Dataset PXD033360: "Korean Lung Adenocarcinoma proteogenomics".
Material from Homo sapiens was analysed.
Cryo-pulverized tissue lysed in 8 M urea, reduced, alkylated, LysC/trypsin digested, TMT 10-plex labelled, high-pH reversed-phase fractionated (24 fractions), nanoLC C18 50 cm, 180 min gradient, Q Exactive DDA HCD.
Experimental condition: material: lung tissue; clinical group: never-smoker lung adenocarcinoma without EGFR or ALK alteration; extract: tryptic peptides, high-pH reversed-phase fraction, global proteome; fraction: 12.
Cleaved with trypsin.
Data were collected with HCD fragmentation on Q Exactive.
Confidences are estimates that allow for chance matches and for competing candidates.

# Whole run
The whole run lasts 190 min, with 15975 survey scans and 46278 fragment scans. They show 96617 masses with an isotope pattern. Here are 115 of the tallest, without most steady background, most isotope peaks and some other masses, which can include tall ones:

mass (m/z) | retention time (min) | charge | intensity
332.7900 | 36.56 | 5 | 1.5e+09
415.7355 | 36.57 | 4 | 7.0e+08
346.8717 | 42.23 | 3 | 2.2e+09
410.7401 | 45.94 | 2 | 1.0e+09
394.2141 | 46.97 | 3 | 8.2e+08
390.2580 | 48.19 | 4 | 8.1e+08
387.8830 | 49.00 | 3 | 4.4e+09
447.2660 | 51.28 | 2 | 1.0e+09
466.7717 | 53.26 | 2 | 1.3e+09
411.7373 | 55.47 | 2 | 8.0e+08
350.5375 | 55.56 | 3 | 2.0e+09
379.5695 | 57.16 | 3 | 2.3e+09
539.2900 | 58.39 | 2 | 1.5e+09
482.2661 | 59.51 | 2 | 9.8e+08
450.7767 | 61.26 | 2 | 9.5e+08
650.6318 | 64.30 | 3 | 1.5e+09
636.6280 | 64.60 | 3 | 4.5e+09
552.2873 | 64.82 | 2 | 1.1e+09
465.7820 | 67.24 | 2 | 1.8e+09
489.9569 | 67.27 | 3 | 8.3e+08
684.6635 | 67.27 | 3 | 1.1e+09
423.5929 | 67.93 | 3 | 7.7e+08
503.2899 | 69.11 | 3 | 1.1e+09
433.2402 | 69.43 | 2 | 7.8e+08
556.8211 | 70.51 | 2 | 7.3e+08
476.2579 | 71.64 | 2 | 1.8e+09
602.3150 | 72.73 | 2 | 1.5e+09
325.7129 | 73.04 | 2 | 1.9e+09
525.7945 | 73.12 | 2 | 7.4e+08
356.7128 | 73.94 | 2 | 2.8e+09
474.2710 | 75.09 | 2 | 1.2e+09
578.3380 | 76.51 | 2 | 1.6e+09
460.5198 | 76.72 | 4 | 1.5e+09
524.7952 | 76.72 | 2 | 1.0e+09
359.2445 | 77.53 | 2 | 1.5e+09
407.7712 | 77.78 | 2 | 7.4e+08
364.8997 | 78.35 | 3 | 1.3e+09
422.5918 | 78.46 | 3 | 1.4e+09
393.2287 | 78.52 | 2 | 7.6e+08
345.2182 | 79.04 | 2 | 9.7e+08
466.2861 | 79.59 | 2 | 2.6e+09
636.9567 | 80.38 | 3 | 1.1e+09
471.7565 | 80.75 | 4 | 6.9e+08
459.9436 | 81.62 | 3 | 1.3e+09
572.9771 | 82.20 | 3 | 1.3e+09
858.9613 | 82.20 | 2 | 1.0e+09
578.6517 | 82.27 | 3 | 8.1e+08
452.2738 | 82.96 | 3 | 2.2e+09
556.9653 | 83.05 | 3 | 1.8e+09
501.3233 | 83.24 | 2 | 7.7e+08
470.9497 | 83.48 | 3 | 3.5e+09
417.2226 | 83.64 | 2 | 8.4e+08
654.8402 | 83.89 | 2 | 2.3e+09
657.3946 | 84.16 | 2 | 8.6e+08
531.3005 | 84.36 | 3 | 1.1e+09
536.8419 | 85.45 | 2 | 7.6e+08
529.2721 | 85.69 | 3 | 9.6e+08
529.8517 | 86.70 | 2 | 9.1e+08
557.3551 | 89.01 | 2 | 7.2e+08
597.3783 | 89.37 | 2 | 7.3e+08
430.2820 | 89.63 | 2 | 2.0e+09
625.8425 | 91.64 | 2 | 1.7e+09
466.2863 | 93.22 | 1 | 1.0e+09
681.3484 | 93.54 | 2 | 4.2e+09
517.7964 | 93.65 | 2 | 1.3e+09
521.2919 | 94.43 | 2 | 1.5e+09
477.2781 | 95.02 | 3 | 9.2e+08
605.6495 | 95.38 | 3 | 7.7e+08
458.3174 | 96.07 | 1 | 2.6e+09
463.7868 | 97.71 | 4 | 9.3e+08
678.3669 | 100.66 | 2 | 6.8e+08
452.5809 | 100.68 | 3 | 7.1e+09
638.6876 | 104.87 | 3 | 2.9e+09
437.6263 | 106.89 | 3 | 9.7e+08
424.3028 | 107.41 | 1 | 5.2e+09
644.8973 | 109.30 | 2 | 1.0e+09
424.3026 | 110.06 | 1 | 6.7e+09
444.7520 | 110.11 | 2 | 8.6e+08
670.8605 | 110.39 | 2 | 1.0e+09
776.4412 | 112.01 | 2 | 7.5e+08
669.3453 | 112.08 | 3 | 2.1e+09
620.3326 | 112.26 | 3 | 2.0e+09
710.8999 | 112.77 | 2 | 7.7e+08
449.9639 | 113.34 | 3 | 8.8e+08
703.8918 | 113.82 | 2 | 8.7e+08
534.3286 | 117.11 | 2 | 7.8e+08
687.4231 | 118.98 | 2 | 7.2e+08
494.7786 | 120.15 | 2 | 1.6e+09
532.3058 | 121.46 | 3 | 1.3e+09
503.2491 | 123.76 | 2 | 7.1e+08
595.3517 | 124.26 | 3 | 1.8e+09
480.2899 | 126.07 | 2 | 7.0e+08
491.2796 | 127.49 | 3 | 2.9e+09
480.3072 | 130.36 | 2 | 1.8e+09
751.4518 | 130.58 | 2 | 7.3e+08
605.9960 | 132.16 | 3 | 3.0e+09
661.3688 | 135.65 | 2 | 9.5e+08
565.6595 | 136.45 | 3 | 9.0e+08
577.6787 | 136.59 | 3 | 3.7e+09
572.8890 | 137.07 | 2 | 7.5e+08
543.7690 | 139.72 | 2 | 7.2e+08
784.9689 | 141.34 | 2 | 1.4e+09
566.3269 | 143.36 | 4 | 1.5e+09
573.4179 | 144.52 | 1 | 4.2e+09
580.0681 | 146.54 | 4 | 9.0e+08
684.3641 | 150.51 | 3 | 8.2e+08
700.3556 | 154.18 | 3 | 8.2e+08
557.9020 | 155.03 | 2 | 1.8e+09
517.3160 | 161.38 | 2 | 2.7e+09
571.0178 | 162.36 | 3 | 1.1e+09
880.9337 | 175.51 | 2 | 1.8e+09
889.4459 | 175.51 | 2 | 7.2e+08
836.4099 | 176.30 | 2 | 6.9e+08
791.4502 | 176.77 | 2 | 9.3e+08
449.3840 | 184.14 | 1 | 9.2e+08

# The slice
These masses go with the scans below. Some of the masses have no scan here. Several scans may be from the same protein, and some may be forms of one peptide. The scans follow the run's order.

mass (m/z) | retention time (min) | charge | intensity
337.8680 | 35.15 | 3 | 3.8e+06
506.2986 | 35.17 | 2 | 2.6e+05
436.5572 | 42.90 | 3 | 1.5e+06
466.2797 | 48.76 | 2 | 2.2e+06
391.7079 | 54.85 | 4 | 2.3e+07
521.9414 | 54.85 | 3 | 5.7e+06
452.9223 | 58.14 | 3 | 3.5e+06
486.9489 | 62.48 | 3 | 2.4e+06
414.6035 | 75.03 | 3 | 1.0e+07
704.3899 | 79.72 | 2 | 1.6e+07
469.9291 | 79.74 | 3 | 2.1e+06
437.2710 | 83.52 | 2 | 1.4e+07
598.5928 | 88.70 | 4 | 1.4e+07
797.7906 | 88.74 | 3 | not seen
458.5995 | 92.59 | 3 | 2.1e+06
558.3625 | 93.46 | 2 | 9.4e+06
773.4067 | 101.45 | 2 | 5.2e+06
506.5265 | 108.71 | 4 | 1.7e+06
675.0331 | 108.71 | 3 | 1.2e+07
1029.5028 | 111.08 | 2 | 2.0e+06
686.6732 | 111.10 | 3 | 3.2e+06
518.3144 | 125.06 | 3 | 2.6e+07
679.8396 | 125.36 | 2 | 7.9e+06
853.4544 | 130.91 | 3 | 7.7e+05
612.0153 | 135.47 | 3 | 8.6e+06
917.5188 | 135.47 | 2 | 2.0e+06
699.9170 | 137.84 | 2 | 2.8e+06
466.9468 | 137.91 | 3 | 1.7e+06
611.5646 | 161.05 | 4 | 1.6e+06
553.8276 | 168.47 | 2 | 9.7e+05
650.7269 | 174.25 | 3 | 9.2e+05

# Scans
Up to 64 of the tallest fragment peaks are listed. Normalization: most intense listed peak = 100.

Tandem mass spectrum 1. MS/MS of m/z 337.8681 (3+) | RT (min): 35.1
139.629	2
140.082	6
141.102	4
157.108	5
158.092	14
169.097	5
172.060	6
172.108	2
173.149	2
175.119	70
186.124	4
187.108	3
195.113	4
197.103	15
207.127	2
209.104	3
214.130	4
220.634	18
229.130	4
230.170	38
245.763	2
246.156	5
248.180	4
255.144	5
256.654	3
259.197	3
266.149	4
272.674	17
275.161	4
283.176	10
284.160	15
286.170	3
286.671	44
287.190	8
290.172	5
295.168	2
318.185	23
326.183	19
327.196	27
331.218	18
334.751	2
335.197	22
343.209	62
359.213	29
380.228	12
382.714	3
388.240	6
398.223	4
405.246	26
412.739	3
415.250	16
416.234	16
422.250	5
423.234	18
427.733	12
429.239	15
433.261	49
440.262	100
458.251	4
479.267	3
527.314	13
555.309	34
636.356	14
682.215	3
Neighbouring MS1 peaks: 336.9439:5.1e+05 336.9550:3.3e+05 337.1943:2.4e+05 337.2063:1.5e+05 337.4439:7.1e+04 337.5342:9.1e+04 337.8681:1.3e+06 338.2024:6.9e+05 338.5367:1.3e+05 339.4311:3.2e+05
Match: (tmt)-EGRPPAR
Estimated confidence: 99%
Not ruled out: none
From: Nectin-2 (NECTIN2, Q92692) (or a close relative)
Fragment assignments: 141.10 (int PA-CO), 157.11 (y1-H2O+), 158.09 (y1-NH3+), 169.10 (int PA), 172.11 (y3++), 175.12 (y1+), 195.11 (int PP), 214.13 (int GR), 220.63 (y4++), 229.13 (y2-NH3+), 230.17 (tag ion), 246.16 (y2+), 266.15 (int PPA), 286.67 (b3++), 290.17 (y5-NH3++), 326.18 (y3-NH3+), 327.20 (y6++), 331.22 (a1+), 335.20 (b4++), 343.21 (y3+), 359.21 (b1+), 388.24 (a2+), 398.22 (b2-H2O+), 416.23 (b2+), 422.25 (y4-H2O+), 423.23 (y4-NH3+), 440.26 (y4+), 555.31 (b3-NH3+), 636.36 (y6-NH3+)

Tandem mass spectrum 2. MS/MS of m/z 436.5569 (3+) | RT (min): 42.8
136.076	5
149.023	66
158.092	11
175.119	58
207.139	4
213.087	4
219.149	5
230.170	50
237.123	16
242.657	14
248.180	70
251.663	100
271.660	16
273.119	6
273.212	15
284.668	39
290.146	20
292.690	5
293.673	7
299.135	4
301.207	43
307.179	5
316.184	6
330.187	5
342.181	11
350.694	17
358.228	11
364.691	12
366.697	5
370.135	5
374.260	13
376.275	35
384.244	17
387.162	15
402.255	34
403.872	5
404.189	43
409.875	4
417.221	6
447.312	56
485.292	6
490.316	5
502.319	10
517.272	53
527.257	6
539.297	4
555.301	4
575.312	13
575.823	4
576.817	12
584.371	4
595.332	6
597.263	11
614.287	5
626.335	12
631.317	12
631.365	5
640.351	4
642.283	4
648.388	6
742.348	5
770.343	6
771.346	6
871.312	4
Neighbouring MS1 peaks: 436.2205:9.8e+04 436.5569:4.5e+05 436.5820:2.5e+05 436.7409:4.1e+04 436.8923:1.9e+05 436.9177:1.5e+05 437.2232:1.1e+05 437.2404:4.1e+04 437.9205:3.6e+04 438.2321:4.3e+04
Match: (tmt)-ATM(ox)QNLNDR
Estimated confidence: 99%
Not ruled out: none
From: Keratin, type I cytoskeletal 17 (KRT17, Q04695) (or a close relative), a common contaminant
Fragment assignments: 158.09 (y1-NH3+), 175.12 (y1+), 230.17 (tag ion), 273.12 (y2-NH3+), 273.21 (a1+), 290.15 (y2+), 301.21 (b1+), 374.26 (a2+), 384.24 (b2-H2O+), 387.16 (y3-NH3+), 402.26 (b2+), 404.19 (y3+), 485.29 (b3-CH4SO+), 517.27 (y4+), 614.29 (y5-NH3+), 631.32 (y5+), 742.35 (y6-NH3+)

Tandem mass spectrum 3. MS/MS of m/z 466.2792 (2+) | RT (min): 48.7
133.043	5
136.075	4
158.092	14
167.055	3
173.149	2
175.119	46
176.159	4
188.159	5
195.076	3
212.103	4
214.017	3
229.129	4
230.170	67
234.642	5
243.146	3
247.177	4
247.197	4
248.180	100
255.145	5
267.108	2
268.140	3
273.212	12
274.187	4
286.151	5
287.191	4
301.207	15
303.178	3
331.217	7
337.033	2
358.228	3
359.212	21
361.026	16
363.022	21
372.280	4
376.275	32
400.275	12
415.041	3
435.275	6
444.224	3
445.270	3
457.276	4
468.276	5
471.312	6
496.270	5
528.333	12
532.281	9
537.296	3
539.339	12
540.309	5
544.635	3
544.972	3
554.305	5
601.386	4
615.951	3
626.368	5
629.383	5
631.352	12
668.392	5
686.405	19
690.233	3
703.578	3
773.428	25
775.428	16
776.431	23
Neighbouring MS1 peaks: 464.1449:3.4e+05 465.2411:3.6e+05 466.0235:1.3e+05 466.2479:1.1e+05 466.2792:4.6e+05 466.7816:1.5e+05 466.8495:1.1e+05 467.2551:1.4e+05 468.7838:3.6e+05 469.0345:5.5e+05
Match: (tmt)-AVAGTGAR
Estimated confidence: 99%
Not ruled out: none
From: Armadillo repeat-containing X-linked protein 2 (ARMCX2, Q7L311)
Fragment assignments: 158.09 (y1-NH3+), 175.12 (y1+), 229.13 (y2-NH3+), 230.17 (tag ion), 273.21 (a1+), 286.15 (y3-NH3+), 301.21 (b1+), 303.18 (y3+), 372.28 (a2+), 400.28 (b2+), 444.22 (y5-NH3+), 457.28 (precursor-H2O++), 471.31 (b3+), 528.33 (b4+), 532.28 (y6+), 601.39 (a5+), 629.38 (b5+), 631.35 (y7+), 668.39 (b6-H2O+), 686.41 (b6+)

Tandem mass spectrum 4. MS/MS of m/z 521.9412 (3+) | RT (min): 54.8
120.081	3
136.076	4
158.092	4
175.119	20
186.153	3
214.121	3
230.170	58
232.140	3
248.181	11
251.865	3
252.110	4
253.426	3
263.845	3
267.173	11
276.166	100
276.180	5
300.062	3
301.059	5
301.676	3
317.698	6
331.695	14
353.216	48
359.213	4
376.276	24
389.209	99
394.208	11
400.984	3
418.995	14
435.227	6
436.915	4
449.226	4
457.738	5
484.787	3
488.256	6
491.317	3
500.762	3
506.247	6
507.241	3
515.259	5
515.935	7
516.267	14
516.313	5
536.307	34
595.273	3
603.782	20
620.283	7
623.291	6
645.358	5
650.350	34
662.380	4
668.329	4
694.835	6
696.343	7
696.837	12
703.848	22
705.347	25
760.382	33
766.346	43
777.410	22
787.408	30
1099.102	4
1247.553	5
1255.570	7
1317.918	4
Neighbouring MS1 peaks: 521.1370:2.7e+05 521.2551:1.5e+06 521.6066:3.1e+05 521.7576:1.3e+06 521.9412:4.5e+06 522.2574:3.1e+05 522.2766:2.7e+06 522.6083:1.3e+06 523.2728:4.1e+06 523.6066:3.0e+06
Match: (tmt)-FREDHNC(cam)K(tmt)
Estimated confidence: 99%
Not ruled out: none
From: N-acetylgalactosaminyltransferase 7 (GALNT7, Q86SF2)
Fragment assignments: 120.08 (immonium F), 230.17 (tag ion), 252.11 (int HN), 267.17 (b2++), 331.70 (b3++), 376.28 (y1+), 389.21 (b4++), 394.21 (y4++), 449.23 (b5-NH3++), 457.74 (b5++), 506.25 (b6-NH3++), 507.24 (y6-H2O++), 515.94 (precursor-H2O+++), 516.27 (precursor-NH3+++), 516.31 (b2-NH3+), 536.31 (y2+), 645.36 (b3-NH3+), 650.35 (y3+), 662.38 (b3+), 760.38 (b4-NH3+), 777.41 (b4+), 787.41 (y4+)

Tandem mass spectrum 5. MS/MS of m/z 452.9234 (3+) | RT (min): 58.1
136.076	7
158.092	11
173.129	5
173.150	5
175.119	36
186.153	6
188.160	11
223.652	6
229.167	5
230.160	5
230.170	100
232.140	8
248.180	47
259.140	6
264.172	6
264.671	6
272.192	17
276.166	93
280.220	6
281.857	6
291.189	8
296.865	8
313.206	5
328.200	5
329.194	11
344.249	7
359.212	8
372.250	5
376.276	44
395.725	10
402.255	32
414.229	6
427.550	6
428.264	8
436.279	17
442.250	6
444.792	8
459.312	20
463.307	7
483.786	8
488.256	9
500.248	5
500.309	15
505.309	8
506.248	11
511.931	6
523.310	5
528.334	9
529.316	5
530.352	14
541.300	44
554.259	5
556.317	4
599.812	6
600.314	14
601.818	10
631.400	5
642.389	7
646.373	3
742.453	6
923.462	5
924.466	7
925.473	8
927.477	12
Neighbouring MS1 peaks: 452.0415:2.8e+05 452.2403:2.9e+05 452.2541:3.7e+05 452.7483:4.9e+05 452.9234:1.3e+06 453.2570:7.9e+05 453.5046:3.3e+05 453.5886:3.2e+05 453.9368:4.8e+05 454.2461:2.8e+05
Match: (tmt)-K(tmt)TDYDTR
Estimated confidence: 90%
Not ruled out: none
From: E3 ubiquitin-protein ligase RBBP6 (RBBP6, Q7Z6E9)
Fragment assignments: 136.08 (immonium Y), 158.09 (y1-NH3+), 175.12 (y1+), 230.17 (tag ion), 259.14 (y2-NH3+), 276.17 (y2+), 402.26 (b3++), 483.79 (b4++), 541.30 (b5++), 554.26 (y4+)

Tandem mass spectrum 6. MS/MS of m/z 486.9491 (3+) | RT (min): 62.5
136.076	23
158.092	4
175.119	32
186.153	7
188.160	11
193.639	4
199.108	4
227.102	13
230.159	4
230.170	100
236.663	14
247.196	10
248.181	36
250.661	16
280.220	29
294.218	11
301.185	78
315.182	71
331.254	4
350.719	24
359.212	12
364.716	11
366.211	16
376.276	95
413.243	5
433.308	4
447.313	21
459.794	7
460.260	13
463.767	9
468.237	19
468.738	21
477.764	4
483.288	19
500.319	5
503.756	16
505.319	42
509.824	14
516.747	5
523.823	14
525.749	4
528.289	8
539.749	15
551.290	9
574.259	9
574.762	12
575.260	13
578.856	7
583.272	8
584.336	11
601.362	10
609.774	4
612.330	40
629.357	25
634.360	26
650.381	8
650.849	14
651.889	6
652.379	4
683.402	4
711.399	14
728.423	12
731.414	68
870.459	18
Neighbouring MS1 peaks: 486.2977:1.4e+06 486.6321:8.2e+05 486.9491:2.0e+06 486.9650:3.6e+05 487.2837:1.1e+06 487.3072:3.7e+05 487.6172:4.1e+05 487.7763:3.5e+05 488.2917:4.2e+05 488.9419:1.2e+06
Match: no peptide assigned

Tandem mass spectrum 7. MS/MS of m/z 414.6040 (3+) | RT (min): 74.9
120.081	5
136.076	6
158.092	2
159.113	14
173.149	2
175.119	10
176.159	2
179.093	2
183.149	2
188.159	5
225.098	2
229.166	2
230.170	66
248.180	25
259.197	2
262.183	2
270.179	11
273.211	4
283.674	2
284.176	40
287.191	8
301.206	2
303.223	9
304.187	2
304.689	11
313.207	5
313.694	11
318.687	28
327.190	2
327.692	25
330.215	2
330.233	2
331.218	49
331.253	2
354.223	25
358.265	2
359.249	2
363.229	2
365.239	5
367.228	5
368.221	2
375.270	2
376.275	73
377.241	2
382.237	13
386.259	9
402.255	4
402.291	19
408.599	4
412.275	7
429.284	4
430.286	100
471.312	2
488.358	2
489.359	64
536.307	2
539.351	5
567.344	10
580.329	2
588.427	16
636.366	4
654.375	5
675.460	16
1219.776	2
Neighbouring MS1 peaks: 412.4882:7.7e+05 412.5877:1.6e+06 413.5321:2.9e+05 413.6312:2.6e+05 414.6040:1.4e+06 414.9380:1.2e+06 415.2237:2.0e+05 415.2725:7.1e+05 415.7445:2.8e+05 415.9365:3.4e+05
Match: (tmt)-TVHSVIK(tmt)
Estimated confidence: 99%
Not ruled out: none
From: N-acetylgalactosaminyltransferase 7 (GALNT7, Q86SF2)
Fragment assignments: 225.10 (int HS), 230.17 (tag ion), 284.18 (b3++), 303.22 (a1+), 318.69 (b4-H2O++), 327.69 (b4++), 331.22 (b1+), 358.27 (y1-H2O+), 359.25 (y1-NH3+), 368.22 (b5-H2O++), 376.28 (y1+), 402.29 (a2+), 408.60 (precursor-H2O+++), 412.28 (b2-H2O+), 430.29 (b2+), 489.36 (y2+), 539.35 (a3+), 567.34 (b3+), 588.43 (y3+), 636.37 (b4-H2O+), 654.38 (b4+), 675.46 (y4+)

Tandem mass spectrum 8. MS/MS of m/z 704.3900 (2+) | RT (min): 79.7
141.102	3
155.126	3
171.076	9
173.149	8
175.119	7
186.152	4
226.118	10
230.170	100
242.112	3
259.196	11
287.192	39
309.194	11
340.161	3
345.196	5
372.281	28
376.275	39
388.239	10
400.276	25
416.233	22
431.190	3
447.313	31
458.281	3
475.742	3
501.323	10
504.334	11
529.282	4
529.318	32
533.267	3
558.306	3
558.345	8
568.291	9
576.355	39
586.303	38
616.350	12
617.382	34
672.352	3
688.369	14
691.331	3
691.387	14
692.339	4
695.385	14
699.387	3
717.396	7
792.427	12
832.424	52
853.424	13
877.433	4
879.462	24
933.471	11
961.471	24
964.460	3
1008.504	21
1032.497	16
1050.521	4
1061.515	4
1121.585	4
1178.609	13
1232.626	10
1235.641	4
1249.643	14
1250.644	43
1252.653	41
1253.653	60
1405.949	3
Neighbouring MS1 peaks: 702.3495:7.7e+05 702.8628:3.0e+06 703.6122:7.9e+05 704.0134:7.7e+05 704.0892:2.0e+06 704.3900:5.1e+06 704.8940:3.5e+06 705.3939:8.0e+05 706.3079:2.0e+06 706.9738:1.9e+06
Match: (tmt)-GIESTDEAK(tmt)
Estimated confidence: 99%
Not ruled out: none
From: Conserved oligomeric Golgi complex subunit 4 (COG4, Q9H9E3)
Fragment assignments: 230.17 (tag ion), 259.20 (a1+), 287.19 (b1+), 372.28 (a2+), 376.28 (y1+), 400.28 (b2+), 447.31 (y2+), 501.32 (a3+), 529.32 (b3+), 558.35 (y3-H2O+), 576.36 (y3+), 616.35 (b4+), 691.39 (y4+), 695.39 (precursor-H2O++), 699.39 (b5-H2O+), 717.40 (b5+), 792.43 (y5+), 832.42 (b6+), 879.46 (y6+), 933.47 (a7+), 961.47 (b7+), 1008.50 (y7+), 1032.50 (b8+), 1121.59 (y8+)

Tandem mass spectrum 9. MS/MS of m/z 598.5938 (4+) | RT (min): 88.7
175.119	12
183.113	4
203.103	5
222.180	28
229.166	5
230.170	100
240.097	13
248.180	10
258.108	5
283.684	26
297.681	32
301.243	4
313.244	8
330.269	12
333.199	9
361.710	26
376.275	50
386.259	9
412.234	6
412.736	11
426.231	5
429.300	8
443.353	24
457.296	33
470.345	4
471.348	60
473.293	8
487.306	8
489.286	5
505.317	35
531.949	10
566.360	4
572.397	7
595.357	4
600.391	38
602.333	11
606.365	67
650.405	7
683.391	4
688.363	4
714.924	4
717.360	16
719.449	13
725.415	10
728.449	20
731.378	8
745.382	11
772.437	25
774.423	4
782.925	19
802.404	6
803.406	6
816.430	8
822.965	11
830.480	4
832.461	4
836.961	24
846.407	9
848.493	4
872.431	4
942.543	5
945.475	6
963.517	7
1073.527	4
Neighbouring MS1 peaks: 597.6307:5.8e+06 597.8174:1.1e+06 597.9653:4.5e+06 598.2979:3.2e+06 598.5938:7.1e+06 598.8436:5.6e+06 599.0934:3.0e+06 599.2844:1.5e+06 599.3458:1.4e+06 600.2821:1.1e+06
Match: K(tmt)IEQVDK(tmt)EDEITEK(tmt)
Estimated confidence: 98%
Not ruled out: none
From: Nucleolar protein 58 (NOP58, Q9Y2X3)
Fragment assignments: 230.17 (tag ion), 240.10 (int EQ-H2O), 258.11 (int EQ), 330.27 (a1+), 376.28 (y1+), 443.35 (a2+), 471.35 (b2+), 473.29 (int DK(tmt)), 487.31 (y2-H2O+), 505.32 (y2+), 572.40 (a3+), 600.39 (b3+), 602.33 (int DK(tmt)E), 606.37 (y3+), 650.41 (b7++), 714.92 (b8++), 717.36 (int DK(tmt)ED), 719.45 (y4+), 725.42 (y8++), 728.45 (b4+), 731.38 (int K(tmt)EDE), 772.44 (b9++), 782.93 (y9++), 830.48 (y5-H2O+), 832.46 (y10++), 836.96 (b10++), 848.49 (y5+), 942.54 (b6+), 963.52 (y6+)

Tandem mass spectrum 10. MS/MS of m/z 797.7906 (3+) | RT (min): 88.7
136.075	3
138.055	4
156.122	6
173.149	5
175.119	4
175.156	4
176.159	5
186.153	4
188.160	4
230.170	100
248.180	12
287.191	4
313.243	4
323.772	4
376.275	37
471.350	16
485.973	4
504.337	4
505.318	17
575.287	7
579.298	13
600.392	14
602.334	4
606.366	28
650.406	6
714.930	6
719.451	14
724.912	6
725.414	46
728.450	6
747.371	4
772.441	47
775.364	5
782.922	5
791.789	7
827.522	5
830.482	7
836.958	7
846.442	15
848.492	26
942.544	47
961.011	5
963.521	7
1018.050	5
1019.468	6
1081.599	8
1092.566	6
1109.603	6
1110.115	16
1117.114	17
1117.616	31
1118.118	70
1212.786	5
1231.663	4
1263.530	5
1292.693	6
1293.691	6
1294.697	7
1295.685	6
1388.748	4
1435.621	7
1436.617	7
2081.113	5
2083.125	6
Same neutral mass as scan 9, in a different charge state and at about the same time. The peaks in common include scan 9's y1+, y2+, y3+, y4+, y5+, y6+, y8++ and y9++.
Match: K(tmt)IEQVDK(tmt)EDEITEK(tmt)
Estimated confidence: 85%
Not ruled out: (tmt)-KIEQVDK(tmt)EDEITEK(tmt) - 15%
From: Nucleolar protein 58 (NOP58, Q9Y2X3)
Fragment assignments for the first candidate: 230.17 (tag ion), 376.28 (y1+), 471.35 (b2+), 505.32 (y2+), 600.39 (b3+), 602.33 (int DK(tmt)E), 606.37 (y3+), 650.41 (b7++), 714.93 (b8++), 719.45 (y4+), 725.41 (y8++), 728.45 (b4+), 772.44 (b9++), 782.92 (y9++), 791.79 (precursor-H2O+++), 827.52 (b5+), 830.48 (y5-H2O+), 836.96 (b10++), 848.49 (y5+), 942.54 (b6+), 961.01 (y12++), 963.52 (y6+), 1092.57 (y7+)

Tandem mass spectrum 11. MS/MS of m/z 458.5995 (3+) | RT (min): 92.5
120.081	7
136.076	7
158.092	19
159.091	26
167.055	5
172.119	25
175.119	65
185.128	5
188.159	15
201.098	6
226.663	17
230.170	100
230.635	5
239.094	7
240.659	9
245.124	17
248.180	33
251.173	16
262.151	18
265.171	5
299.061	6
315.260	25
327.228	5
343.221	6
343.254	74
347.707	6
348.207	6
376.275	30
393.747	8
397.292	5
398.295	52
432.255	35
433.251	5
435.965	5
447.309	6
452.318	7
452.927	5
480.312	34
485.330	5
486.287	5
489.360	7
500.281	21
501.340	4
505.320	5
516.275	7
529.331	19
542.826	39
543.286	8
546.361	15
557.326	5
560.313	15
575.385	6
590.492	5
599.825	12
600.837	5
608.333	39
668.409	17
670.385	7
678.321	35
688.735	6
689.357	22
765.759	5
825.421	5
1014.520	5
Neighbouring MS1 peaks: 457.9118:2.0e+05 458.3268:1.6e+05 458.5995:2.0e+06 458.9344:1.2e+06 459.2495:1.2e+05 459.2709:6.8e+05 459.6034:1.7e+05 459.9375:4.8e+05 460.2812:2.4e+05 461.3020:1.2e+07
Match: (tmt)-LWREQGLSR
Estimated confidence: 99%
Not ruled out: none
From: Valine--tRNA ligase (VARS1, P26640)
Fragment assignments: 158.09 (y1-NH3+), 159.09 (immonium W), 175.12 (y1+), 230.17 (tag ion), 245.12 (y2-NH3+), 262.15 (y2+), 315.26 (a1+), 343.22 (b3++), 343.25 (b1+), 432.26 (y4+), 452.93 (precursor-NH3+++), 500.28 (b6++), 501.34 (a2+), 516.28 (y8++), 529.33 (b2+), 543.29 (y5-NH3+), 560.31 (y5+), 668.41 (b3-NH3+), 689.36 (y6+), 1014.52 (y8-NH3+)

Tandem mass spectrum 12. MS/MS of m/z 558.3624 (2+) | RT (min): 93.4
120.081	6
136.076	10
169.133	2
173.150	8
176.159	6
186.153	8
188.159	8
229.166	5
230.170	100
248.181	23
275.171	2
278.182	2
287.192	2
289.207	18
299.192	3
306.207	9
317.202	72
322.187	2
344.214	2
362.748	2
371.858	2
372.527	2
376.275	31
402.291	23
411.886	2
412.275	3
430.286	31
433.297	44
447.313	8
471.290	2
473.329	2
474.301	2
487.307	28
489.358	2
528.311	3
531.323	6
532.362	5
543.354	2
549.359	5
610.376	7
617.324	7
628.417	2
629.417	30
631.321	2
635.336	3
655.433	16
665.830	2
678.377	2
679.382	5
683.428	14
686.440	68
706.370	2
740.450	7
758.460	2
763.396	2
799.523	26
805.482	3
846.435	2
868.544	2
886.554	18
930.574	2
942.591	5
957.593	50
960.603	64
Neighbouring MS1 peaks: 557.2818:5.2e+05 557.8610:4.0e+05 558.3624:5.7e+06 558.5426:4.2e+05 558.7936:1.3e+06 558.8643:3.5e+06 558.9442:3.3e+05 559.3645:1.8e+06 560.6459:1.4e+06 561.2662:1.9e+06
Match: (tmt)-SIGPVGK(tmt)
Estimated confidence: 99%
Not ruled out: none
From: Breast carcinoma-amplified sequence 1 (BCAS1, O75363)
Fragment assignments: 230.17 (tag ion), 289.21 (a1+), 317.20 (b1+), 376.28 (y1+), 402.29 (a2+), 412.28 (b2-H2O+), 430.29 (b2+), 433.30 (y2+), 487.31 (b3+), 532.36 (y3+), 549.36 (precursor-H2O++), 629.42 (y4+), 655.43 (a5+), 683.43 (b5+), 686.44 (y5+), 740.45 (b6+), 799.52 (y6+)

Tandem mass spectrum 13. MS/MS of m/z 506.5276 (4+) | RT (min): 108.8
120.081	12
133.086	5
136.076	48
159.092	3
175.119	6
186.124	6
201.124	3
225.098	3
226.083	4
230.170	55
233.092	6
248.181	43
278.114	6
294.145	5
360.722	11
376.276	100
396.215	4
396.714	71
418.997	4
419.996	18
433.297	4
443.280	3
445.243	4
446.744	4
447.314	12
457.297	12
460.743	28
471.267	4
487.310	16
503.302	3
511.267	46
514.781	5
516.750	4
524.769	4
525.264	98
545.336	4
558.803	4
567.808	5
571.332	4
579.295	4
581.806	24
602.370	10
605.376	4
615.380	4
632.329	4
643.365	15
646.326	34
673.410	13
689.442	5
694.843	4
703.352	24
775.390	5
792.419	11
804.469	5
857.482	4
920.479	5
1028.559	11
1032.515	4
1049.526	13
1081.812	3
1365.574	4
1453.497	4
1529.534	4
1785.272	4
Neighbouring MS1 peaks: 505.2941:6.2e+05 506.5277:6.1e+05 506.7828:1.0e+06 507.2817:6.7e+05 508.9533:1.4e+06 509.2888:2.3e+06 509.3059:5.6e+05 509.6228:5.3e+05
Match: (tmt)-RQYDQEIENLEK(tmt)
Estimated confidence: 99%
Not ruled out: none
From: STE20-like serine/threonine-protein kinase (SLK, Q9H2G2)
Fragment assignments: 136.08 (immonium Y), 230.17 (tag ion), 376.28 (y1+), 396.71 (b4++), 460.74 (b5++), 487.31 (y2-H2O+), 516.75 (b6-NH3++), 525.26 (b6++), 581.81 (b7++), 646.33 (b8++), 703.35 (b9++), 775.39 (b4-NH3+), 792.42 (b4+), 920.48 (b5+), 1049.53 (b6+)

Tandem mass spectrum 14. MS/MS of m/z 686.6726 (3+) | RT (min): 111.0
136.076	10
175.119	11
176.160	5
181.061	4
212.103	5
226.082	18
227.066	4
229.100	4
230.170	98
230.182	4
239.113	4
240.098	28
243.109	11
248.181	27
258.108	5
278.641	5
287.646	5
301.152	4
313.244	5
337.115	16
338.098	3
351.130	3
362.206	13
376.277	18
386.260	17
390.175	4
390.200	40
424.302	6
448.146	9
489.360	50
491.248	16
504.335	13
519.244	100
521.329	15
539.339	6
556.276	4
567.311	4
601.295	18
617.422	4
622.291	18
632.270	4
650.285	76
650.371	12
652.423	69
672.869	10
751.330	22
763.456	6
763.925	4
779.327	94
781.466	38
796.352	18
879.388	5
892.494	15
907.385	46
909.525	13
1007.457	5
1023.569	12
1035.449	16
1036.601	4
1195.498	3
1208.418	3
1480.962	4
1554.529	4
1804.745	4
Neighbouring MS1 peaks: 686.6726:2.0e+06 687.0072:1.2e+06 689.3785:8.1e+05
Match: (tmt)-C(cam)EMEQQNQEYK(tmt)I
Estimated confidence: 99%
Not ruled out: none
From: Keratin, type I cytoskeletal 17 (KRT17, Q04695) (or a close relative), a common contaminant
Fragment assignments: 136.08 (immonium Y), 230.17 (tag ion), 240.10 (int EQ-H2O), 243.11 (int QN), 258.11 (int EQ), 362.21 (a1+), 390.20 (b1+), 489.36 (y2+), 491.25 (a2+), 519.24 (b2+), 521.33 (int YK(tmt)), 567.31 (y7-H2O++), 622.29 (a3+), 632.27 (b3-H2O+), 650.29 (b3+), 650.37 (int EYK(tmt)), 652.42 (y3+), 751.33 (a4+), 763.46 (y4-H2O+), 779.33 (b4+), 781.47 (y4+), 879.39 (a5+), 892.49 (y5-NH3+), 907.39 (b5+), 909.53 (y5+), 1023.57 (y6+), 1035.45 (b6+)

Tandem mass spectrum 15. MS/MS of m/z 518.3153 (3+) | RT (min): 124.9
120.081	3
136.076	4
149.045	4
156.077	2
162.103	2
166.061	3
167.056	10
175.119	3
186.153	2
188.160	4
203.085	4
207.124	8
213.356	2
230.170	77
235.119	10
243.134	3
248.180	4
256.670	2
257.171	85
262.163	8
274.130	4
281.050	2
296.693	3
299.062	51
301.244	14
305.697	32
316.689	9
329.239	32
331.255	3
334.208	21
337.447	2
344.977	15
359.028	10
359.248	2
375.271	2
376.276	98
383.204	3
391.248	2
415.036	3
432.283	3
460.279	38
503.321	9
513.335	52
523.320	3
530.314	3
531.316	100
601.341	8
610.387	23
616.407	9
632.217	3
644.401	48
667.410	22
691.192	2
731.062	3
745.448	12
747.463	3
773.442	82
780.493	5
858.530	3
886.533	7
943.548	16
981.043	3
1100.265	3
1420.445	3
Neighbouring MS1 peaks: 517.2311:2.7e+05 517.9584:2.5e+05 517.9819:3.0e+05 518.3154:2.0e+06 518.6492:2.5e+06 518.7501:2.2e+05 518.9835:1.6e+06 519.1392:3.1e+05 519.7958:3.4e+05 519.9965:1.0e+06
Match: (tmt)-VMALELGPHK(tmt)
Estimated confidence: 99%
Not ruled out: none
From: L-xylulose reductase (DCXR, Q7Z4W1)
Fragment assignments: 203.09 (int MA), 207.12 (int PH-CO), 230.17 (tag ion), 235.12 (int PH), 243.13 (int LE), 257.17 (y2++), 301.24 (a1+), 305.70 (y3++), 329.24 (b1+), 334.21 (y4++), 359.25 (y1-NH3+), 376.28 (y1+), 432.28 (a2+), 460.28 (b2+), 503.32 (a3+), 513.34 (y2+), 531.32 (b3+), 610.39 (y3+), 616.41 (a4+), 644.40 (b4+), 667.41 (y4+), 745.45 (a5+), 773.44 (b5+), 780.49 (y5+), 858.53 (a6+), 886.53 (b6+), 943.55 (b7+)

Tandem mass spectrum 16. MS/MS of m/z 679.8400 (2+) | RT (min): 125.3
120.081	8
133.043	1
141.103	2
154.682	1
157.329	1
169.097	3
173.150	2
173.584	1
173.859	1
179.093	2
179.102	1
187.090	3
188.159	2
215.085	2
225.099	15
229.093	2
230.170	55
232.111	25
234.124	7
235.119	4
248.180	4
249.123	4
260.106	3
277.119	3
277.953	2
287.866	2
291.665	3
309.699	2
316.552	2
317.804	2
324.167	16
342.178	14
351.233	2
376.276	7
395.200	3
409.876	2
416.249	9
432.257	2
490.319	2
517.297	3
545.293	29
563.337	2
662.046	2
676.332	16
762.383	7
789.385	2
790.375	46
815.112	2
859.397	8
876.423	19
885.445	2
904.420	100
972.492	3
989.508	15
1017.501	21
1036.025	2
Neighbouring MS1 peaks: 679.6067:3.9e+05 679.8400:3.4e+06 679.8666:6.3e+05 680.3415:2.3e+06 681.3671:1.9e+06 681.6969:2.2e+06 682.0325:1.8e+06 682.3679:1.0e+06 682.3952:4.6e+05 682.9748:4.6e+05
Match: (tmt)-WEMNNIHSV
Estimated confidence: 98%
Not ruled out: none
From: N-acetylgalactosaminyltransferase 7 (GALNT7, Q86SF2)
Fragment assignments: 225.10 (int HS), 229.09 (int NN), 230.17 (tag ion), 324.17 (y3-H2O+), 342.18 (y3+), 416.25 (b1+), 517.30 (a2+), 545.29 (b2+), 676.33 (b3+), 762.38 (a4+), 790.38 (b4+), 876.42 (a5+), 904.42 (b5+), 989.51 (a6+), 1017.50 (b6+)

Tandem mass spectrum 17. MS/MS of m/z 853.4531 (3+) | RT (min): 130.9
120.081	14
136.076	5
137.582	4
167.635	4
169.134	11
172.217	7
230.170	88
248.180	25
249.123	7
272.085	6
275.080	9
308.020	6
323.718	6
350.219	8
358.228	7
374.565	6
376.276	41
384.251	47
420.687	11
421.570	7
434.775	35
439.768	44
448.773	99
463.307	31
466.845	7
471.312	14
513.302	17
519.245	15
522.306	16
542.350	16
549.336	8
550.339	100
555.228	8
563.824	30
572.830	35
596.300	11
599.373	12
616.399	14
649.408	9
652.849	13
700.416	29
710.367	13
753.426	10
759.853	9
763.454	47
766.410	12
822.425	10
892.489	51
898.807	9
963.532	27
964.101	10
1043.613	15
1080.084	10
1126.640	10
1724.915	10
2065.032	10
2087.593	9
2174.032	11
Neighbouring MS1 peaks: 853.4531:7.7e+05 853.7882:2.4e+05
Match: (tmt)-QLAGM(ox)ITFTC(cam)NLAENVSSK(tmt)
Estimated confidence: 99%
Not ruled out: none
From: Conserved oligomeric Golgi complex subunit 4 (COG4, Q9H9E3)
Fragment assignments: 120.08 (immonium F), 230.17 (tag ion), 358.23 (b1+), 376.28 (y1+), 463.31 (y2+), 471.31 (b2+), 542.35 (b3+), 550.34 (y3+), 599.37 (b4+), 649.41 (y4+), 763.45 (y5+), 892.49 (y6+), 963.53 (y7+), 1043.61 (b8-CH4SO+)

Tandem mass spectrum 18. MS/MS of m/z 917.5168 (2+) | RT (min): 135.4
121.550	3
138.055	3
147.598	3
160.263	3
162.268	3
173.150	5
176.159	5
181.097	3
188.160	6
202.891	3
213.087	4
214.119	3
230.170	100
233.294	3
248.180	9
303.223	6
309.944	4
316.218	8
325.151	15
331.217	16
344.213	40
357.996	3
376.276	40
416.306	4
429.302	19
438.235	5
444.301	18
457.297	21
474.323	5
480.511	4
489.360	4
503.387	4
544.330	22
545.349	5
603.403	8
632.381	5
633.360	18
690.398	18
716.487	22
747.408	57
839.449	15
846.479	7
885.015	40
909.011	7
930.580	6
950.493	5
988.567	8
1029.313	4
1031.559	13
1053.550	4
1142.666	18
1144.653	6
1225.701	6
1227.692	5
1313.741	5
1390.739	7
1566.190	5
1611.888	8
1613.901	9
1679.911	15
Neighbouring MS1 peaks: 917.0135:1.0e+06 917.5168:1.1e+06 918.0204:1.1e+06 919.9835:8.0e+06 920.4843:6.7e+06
Match: (tmt)-TLTSDVANLANEK(tmt)
Estimated confidence: 99%
Not ruled out: none
From: Rho-associated protein kinase 2 (ROCK2, O75116)
Fragment assignments: 230.17 (tag ion), 303.22 (a1+), 331.22 (b1+), 376.28 (y1+), 416.31 (a2+), 444.30 (b2+), 545.35 (b3+), 632.38 (b4+), 690.40 (y4+), 747.41 (b5+), 846.48 (b6+), 909.01 (precursor-NH3++), 988.57 (y7+), 1031.56 (b8+), 1390.74 (y11+)

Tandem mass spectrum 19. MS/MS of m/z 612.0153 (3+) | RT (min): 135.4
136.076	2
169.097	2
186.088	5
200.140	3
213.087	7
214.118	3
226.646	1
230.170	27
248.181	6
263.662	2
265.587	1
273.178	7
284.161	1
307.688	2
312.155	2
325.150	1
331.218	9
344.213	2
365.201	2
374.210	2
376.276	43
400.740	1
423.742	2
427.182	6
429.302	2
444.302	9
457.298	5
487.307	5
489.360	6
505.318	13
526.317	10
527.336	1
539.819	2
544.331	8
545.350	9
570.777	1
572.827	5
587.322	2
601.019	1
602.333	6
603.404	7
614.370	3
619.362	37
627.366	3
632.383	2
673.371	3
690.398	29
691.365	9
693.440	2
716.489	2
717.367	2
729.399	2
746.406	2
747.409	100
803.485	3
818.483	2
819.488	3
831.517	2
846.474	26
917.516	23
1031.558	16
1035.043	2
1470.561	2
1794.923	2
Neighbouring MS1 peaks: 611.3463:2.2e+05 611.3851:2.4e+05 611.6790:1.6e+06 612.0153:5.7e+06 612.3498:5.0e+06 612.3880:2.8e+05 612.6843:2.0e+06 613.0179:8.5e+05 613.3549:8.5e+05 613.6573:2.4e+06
The same neutral mass as scan 18, at another charge and at about the same time. Shared peaks include scan 18's b2+, b3+, b4+, b5+, b6+, b8+, y1+ and y4+.
Match: (tmt)-TLTSDVANLANEK(tmt)
Estimated confidence: 99%
Not ruled out: none
From: Rho-associated protein kinase 2 (ROCK2, O75116)
Fragment assignments: 186.09 (int AN), 230.17 (tag ion), 331.22 (b1+), 376.28 (y1+), 444.30 (b2+), 487.31 (y2-H2O+), 505.32 (y2+), 527.34 (b3-H2O+), 545.35 (b3+), 602.33 (y3-NH3+), 614.37 (b4-H2O+), 619.36 (y3+), 632.38 (b4+), 673.37 (y4-NH3+), 690.40 (y4+), 729.40 (b5-H2O+), 747.41 (b5+), 803.49 (y5+), 818.48 (a6+), 846.47 (b6+), 917.52 (b7+), 1031.56 (b8+)

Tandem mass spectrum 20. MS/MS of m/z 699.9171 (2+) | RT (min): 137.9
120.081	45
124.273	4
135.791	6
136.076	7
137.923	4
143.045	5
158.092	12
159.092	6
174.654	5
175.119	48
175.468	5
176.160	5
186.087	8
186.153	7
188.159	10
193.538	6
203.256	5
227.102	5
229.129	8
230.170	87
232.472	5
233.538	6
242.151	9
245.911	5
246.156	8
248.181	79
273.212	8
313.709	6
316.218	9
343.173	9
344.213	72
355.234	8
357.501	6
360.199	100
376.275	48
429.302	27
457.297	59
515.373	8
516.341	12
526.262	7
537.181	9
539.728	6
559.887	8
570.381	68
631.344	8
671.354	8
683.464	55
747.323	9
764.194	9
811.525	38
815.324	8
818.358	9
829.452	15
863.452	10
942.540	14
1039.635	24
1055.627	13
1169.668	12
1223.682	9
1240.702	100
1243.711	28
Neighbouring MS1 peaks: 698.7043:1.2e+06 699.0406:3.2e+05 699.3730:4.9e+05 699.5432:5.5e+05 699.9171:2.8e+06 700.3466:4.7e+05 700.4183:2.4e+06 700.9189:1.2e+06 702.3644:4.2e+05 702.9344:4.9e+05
Match: (tmt)-NILLQIDNAR
Estimated confidence: 99%
Not ruled out: none
From: Keratin, type I cytoskeletal 17 (KRT17, Q04695) (or a close relative), a common contaminant
Fragment assignments: 158.09 (y1-NH3+), 175.12 (y1+), 186.09 (int NA), 229.13 (y2-NH3+), 230.17 (tag ion), 242.15 (int LQ), 246.16 (y2+), 316.22 (a1+), 343.17 (y3-NH3+), 344.21 (b1+), 355.23 (int LLQ), 360.20 (y3+), 429.30 (a2+), 457.30 (b2+), 570.38 (b3+), 683.46 (b4+), 811.53 (b5+), 829.45 (y7+), 942.54 (y8+), 1039.64 (b7+), 1055.63 (y9+)

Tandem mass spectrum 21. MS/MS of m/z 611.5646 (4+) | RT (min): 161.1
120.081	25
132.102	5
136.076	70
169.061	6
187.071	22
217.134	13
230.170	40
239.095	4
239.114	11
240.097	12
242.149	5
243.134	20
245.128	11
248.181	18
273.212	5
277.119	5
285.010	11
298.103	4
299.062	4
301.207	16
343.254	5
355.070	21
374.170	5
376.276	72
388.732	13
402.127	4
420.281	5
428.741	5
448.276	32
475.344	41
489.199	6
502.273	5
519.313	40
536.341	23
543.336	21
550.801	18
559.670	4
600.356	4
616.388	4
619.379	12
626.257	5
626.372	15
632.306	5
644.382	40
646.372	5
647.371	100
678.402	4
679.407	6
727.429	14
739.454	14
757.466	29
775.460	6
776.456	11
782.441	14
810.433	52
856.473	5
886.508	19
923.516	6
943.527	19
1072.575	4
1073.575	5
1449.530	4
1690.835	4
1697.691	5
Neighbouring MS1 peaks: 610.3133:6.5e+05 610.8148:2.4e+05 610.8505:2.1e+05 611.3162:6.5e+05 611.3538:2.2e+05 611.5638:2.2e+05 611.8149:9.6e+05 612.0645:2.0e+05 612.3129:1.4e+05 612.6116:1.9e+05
Match: not identified

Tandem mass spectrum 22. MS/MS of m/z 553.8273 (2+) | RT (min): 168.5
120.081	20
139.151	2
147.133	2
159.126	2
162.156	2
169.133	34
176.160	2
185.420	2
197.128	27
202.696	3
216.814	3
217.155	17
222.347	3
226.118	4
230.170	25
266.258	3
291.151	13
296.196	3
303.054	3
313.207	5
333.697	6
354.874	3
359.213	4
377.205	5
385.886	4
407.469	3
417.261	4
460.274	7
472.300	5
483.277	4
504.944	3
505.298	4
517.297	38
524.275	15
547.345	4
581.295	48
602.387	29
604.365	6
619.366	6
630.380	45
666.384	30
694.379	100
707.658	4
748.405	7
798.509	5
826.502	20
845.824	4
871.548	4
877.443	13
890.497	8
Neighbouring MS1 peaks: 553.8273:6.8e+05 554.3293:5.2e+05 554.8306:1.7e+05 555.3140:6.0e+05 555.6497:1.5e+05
Match: (tmt)-M(ox)FGIPVVV
Estimated confidence: 98%
Not ruled out: none
From: C-1-tetrahydrofolate synthase, cytoplasmic (MTHFD1, P11586)
Fragment assignments: 120.08 (immonium F), 217.16 (y2+), 230.17 (tag ion), 296.20 (int PVV), 377.21 (b1+), 460.27 (b2-CH4SO+), 517.30 (b3-CH4SO+), 524.28 (b2+), 581.30 (b3+), 630.38 (b4-CH4SO+), 666.38 (a4+), 694.38 (b4+), 826.50 (b6-CH4SO+), 890.50 (b6+)

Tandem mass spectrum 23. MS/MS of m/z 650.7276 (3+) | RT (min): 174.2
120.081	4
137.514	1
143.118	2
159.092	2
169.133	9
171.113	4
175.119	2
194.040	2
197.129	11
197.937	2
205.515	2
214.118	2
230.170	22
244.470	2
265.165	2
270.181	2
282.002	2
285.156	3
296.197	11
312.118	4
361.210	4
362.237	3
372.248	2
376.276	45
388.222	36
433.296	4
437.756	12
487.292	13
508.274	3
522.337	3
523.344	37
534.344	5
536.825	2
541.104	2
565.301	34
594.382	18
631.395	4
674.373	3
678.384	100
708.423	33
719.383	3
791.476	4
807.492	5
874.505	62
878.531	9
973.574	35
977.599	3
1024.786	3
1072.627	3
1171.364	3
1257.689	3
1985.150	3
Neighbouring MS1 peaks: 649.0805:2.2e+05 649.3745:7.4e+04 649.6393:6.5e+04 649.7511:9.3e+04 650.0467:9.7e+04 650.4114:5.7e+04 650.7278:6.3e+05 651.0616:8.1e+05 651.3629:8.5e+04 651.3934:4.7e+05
Match: (tmt)-MFGIPVVVAVNAFK(tmt)
Estimated confidence: 99%
Not ruled out: none
From: C-1-tetrahydrofolate synthase, cytoplasmic (MTHFD1, P11586)
Fragment assignments: 120.08 (immonium F), 143.12 (int GI-CO), 169.13 (int PV-CO), 171.11 (int GI), 197.13 (int PV), 214.12 (int VN), 230.17 (tag ion), 270.18 (int VVA), 285.16 (int AVN), 296.20 (int PVV), 361.21 (b1+), 376.28 (y1+), 508.27 (b2+), 523.34 (y2+), 565.30 (b3+), 594.38 (y3+), 678.38 (b4+), 708.42 (y4+), 807.49 (y5+), 874.51 (b6+), 878.53 (y6+), 973.57 (b7+), 977.60 (y7+)

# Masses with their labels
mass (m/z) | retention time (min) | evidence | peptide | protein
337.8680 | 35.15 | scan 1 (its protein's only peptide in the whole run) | (tmt)-EGRPPAR | NECTIN2 (or a close relative) (rests on one peptide)
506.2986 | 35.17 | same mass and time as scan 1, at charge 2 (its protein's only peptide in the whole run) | (tmt)-EGRPPAR | NECTIN2 (or a close relative) (rests on one peptide)
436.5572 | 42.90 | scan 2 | (tmt)-ATM(ox)QNLNDR | KRT17 (or a close relative), a contaminant
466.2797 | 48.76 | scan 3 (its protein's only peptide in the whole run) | (tmt)-AVAGTGAR | ARMCX2 (rests on one peptide)
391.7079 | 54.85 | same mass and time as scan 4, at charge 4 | (tmt)-FREDHNC(cam)K(tmt) | GALNT7
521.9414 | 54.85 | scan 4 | (tmt)-FREDHNC(cam)K(tmt) | GALNT7
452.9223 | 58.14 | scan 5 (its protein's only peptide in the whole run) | (tmt)-K(tmt)TDYDTR | RBBP6 (rests on one peptide)
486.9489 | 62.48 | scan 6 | unknown | -
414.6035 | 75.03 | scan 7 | (tmt)-TVHSVIK(tmt) | GALNT7
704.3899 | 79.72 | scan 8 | (tmt)-GIESTDEAK(tmt) | COG4
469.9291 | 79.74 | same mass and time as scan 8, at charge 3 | (tmt)-GIESTDEAK(tmt) | COG4
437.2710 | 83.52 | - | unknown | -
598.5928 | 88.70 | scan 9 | K(tmt)IEQVDK(tmt)EDEITEK(tmt) | NOP58
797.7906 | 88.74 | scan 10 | K(tmt)IEQVDK(tmt)EDEITEK(tmt) (site uncertain) | NOP58
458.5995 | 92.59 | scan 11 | (tmt)-LWREQGLSR | VARS1
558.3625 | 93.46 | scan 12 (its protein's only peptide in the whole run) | (tmt)-SIGPVGK(tmt) | BCAS1 (rests on one peptide)
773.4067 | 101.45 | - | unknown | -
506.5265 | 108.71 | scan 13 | (tmt)-RQYDQEIENLEK(tmt) | SLK
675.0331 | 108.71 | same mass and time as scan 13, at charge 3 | (tmt)-RQYDQEIENLEK(tmt) | SLK
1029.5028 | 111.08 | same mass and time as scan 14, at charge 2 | (tmt)-C(cam)EMEQQNQEYK(tmt)I | KRT17 (or a close relative), a contaminant
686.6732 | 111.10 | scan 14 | (tmt)-C(cam)EMEQQNQEYK(tmt)I | KRT17 (or a close relative), a contaminant
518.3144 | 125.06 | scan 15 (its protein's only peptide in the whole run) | (tmt)-VMALELGPHK(tmt) | DCXR (rests on one peptide)
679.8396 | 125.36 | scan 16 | (tmt)-WEMNNIHSV | GALNT7
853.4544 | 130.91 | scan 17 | (tmt)-QLAGM(ox)ITFTC(cam)NLAENVSSK(tmt) | COG4
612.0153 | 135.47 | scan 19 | (tmt)-TLTSDVANLANEK(tmt) | ROCK2
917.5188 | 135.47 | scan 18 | (tmt)-TLTSDVANLANEK(tmt) | ROCK2
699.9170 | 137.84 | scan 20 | (tmt)-NILLQIDNAR | KRT17 (or a close relative), a contaminant
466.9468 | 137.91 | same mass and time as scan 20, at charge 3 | (tmt)-NILLQIDNAR | KRT17 (or a close relative), a contaminant
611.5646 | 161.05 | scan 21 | unknown | -
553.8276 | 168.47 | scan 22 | (tmt)-M(ox)FGIPVVV | MTHFD1
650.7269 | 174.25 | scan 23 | (tmt)-MFGIPVVVAVNAFK(tmt) | MTHFD1

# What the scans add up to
- Scans 2, 14 and 20: 3 peptides of Keratin, type I cytoskeletal 17 (KRT17, Q04695), a common contaminant. These scans cover residues 86-94, 154-163 and 358-369 of its 432 residues. Each could also come from a close relative.
- Scans 4, 7 and 16: 3 peptides of N-acetylgalactosaminyltransferase 7 (GALNT7, Q86SF2). These scans cover residues 226-232, 501-508 and 649-657 of its 657 residues.
- Scans 8 and 17: 2 peptides of Conserved oligomeric Golgi complex subunit 4 (COG4, Q9H9E3). These scans cover residues 93-111 and 533-541 of its 785 residues.
- Scans 22 and 23: 2 peptides of C-1-tetrahydrofolate synthase, cytoplasmic (MTHFD1, P11586). These scans cover residues 747-760 of its 935 residues.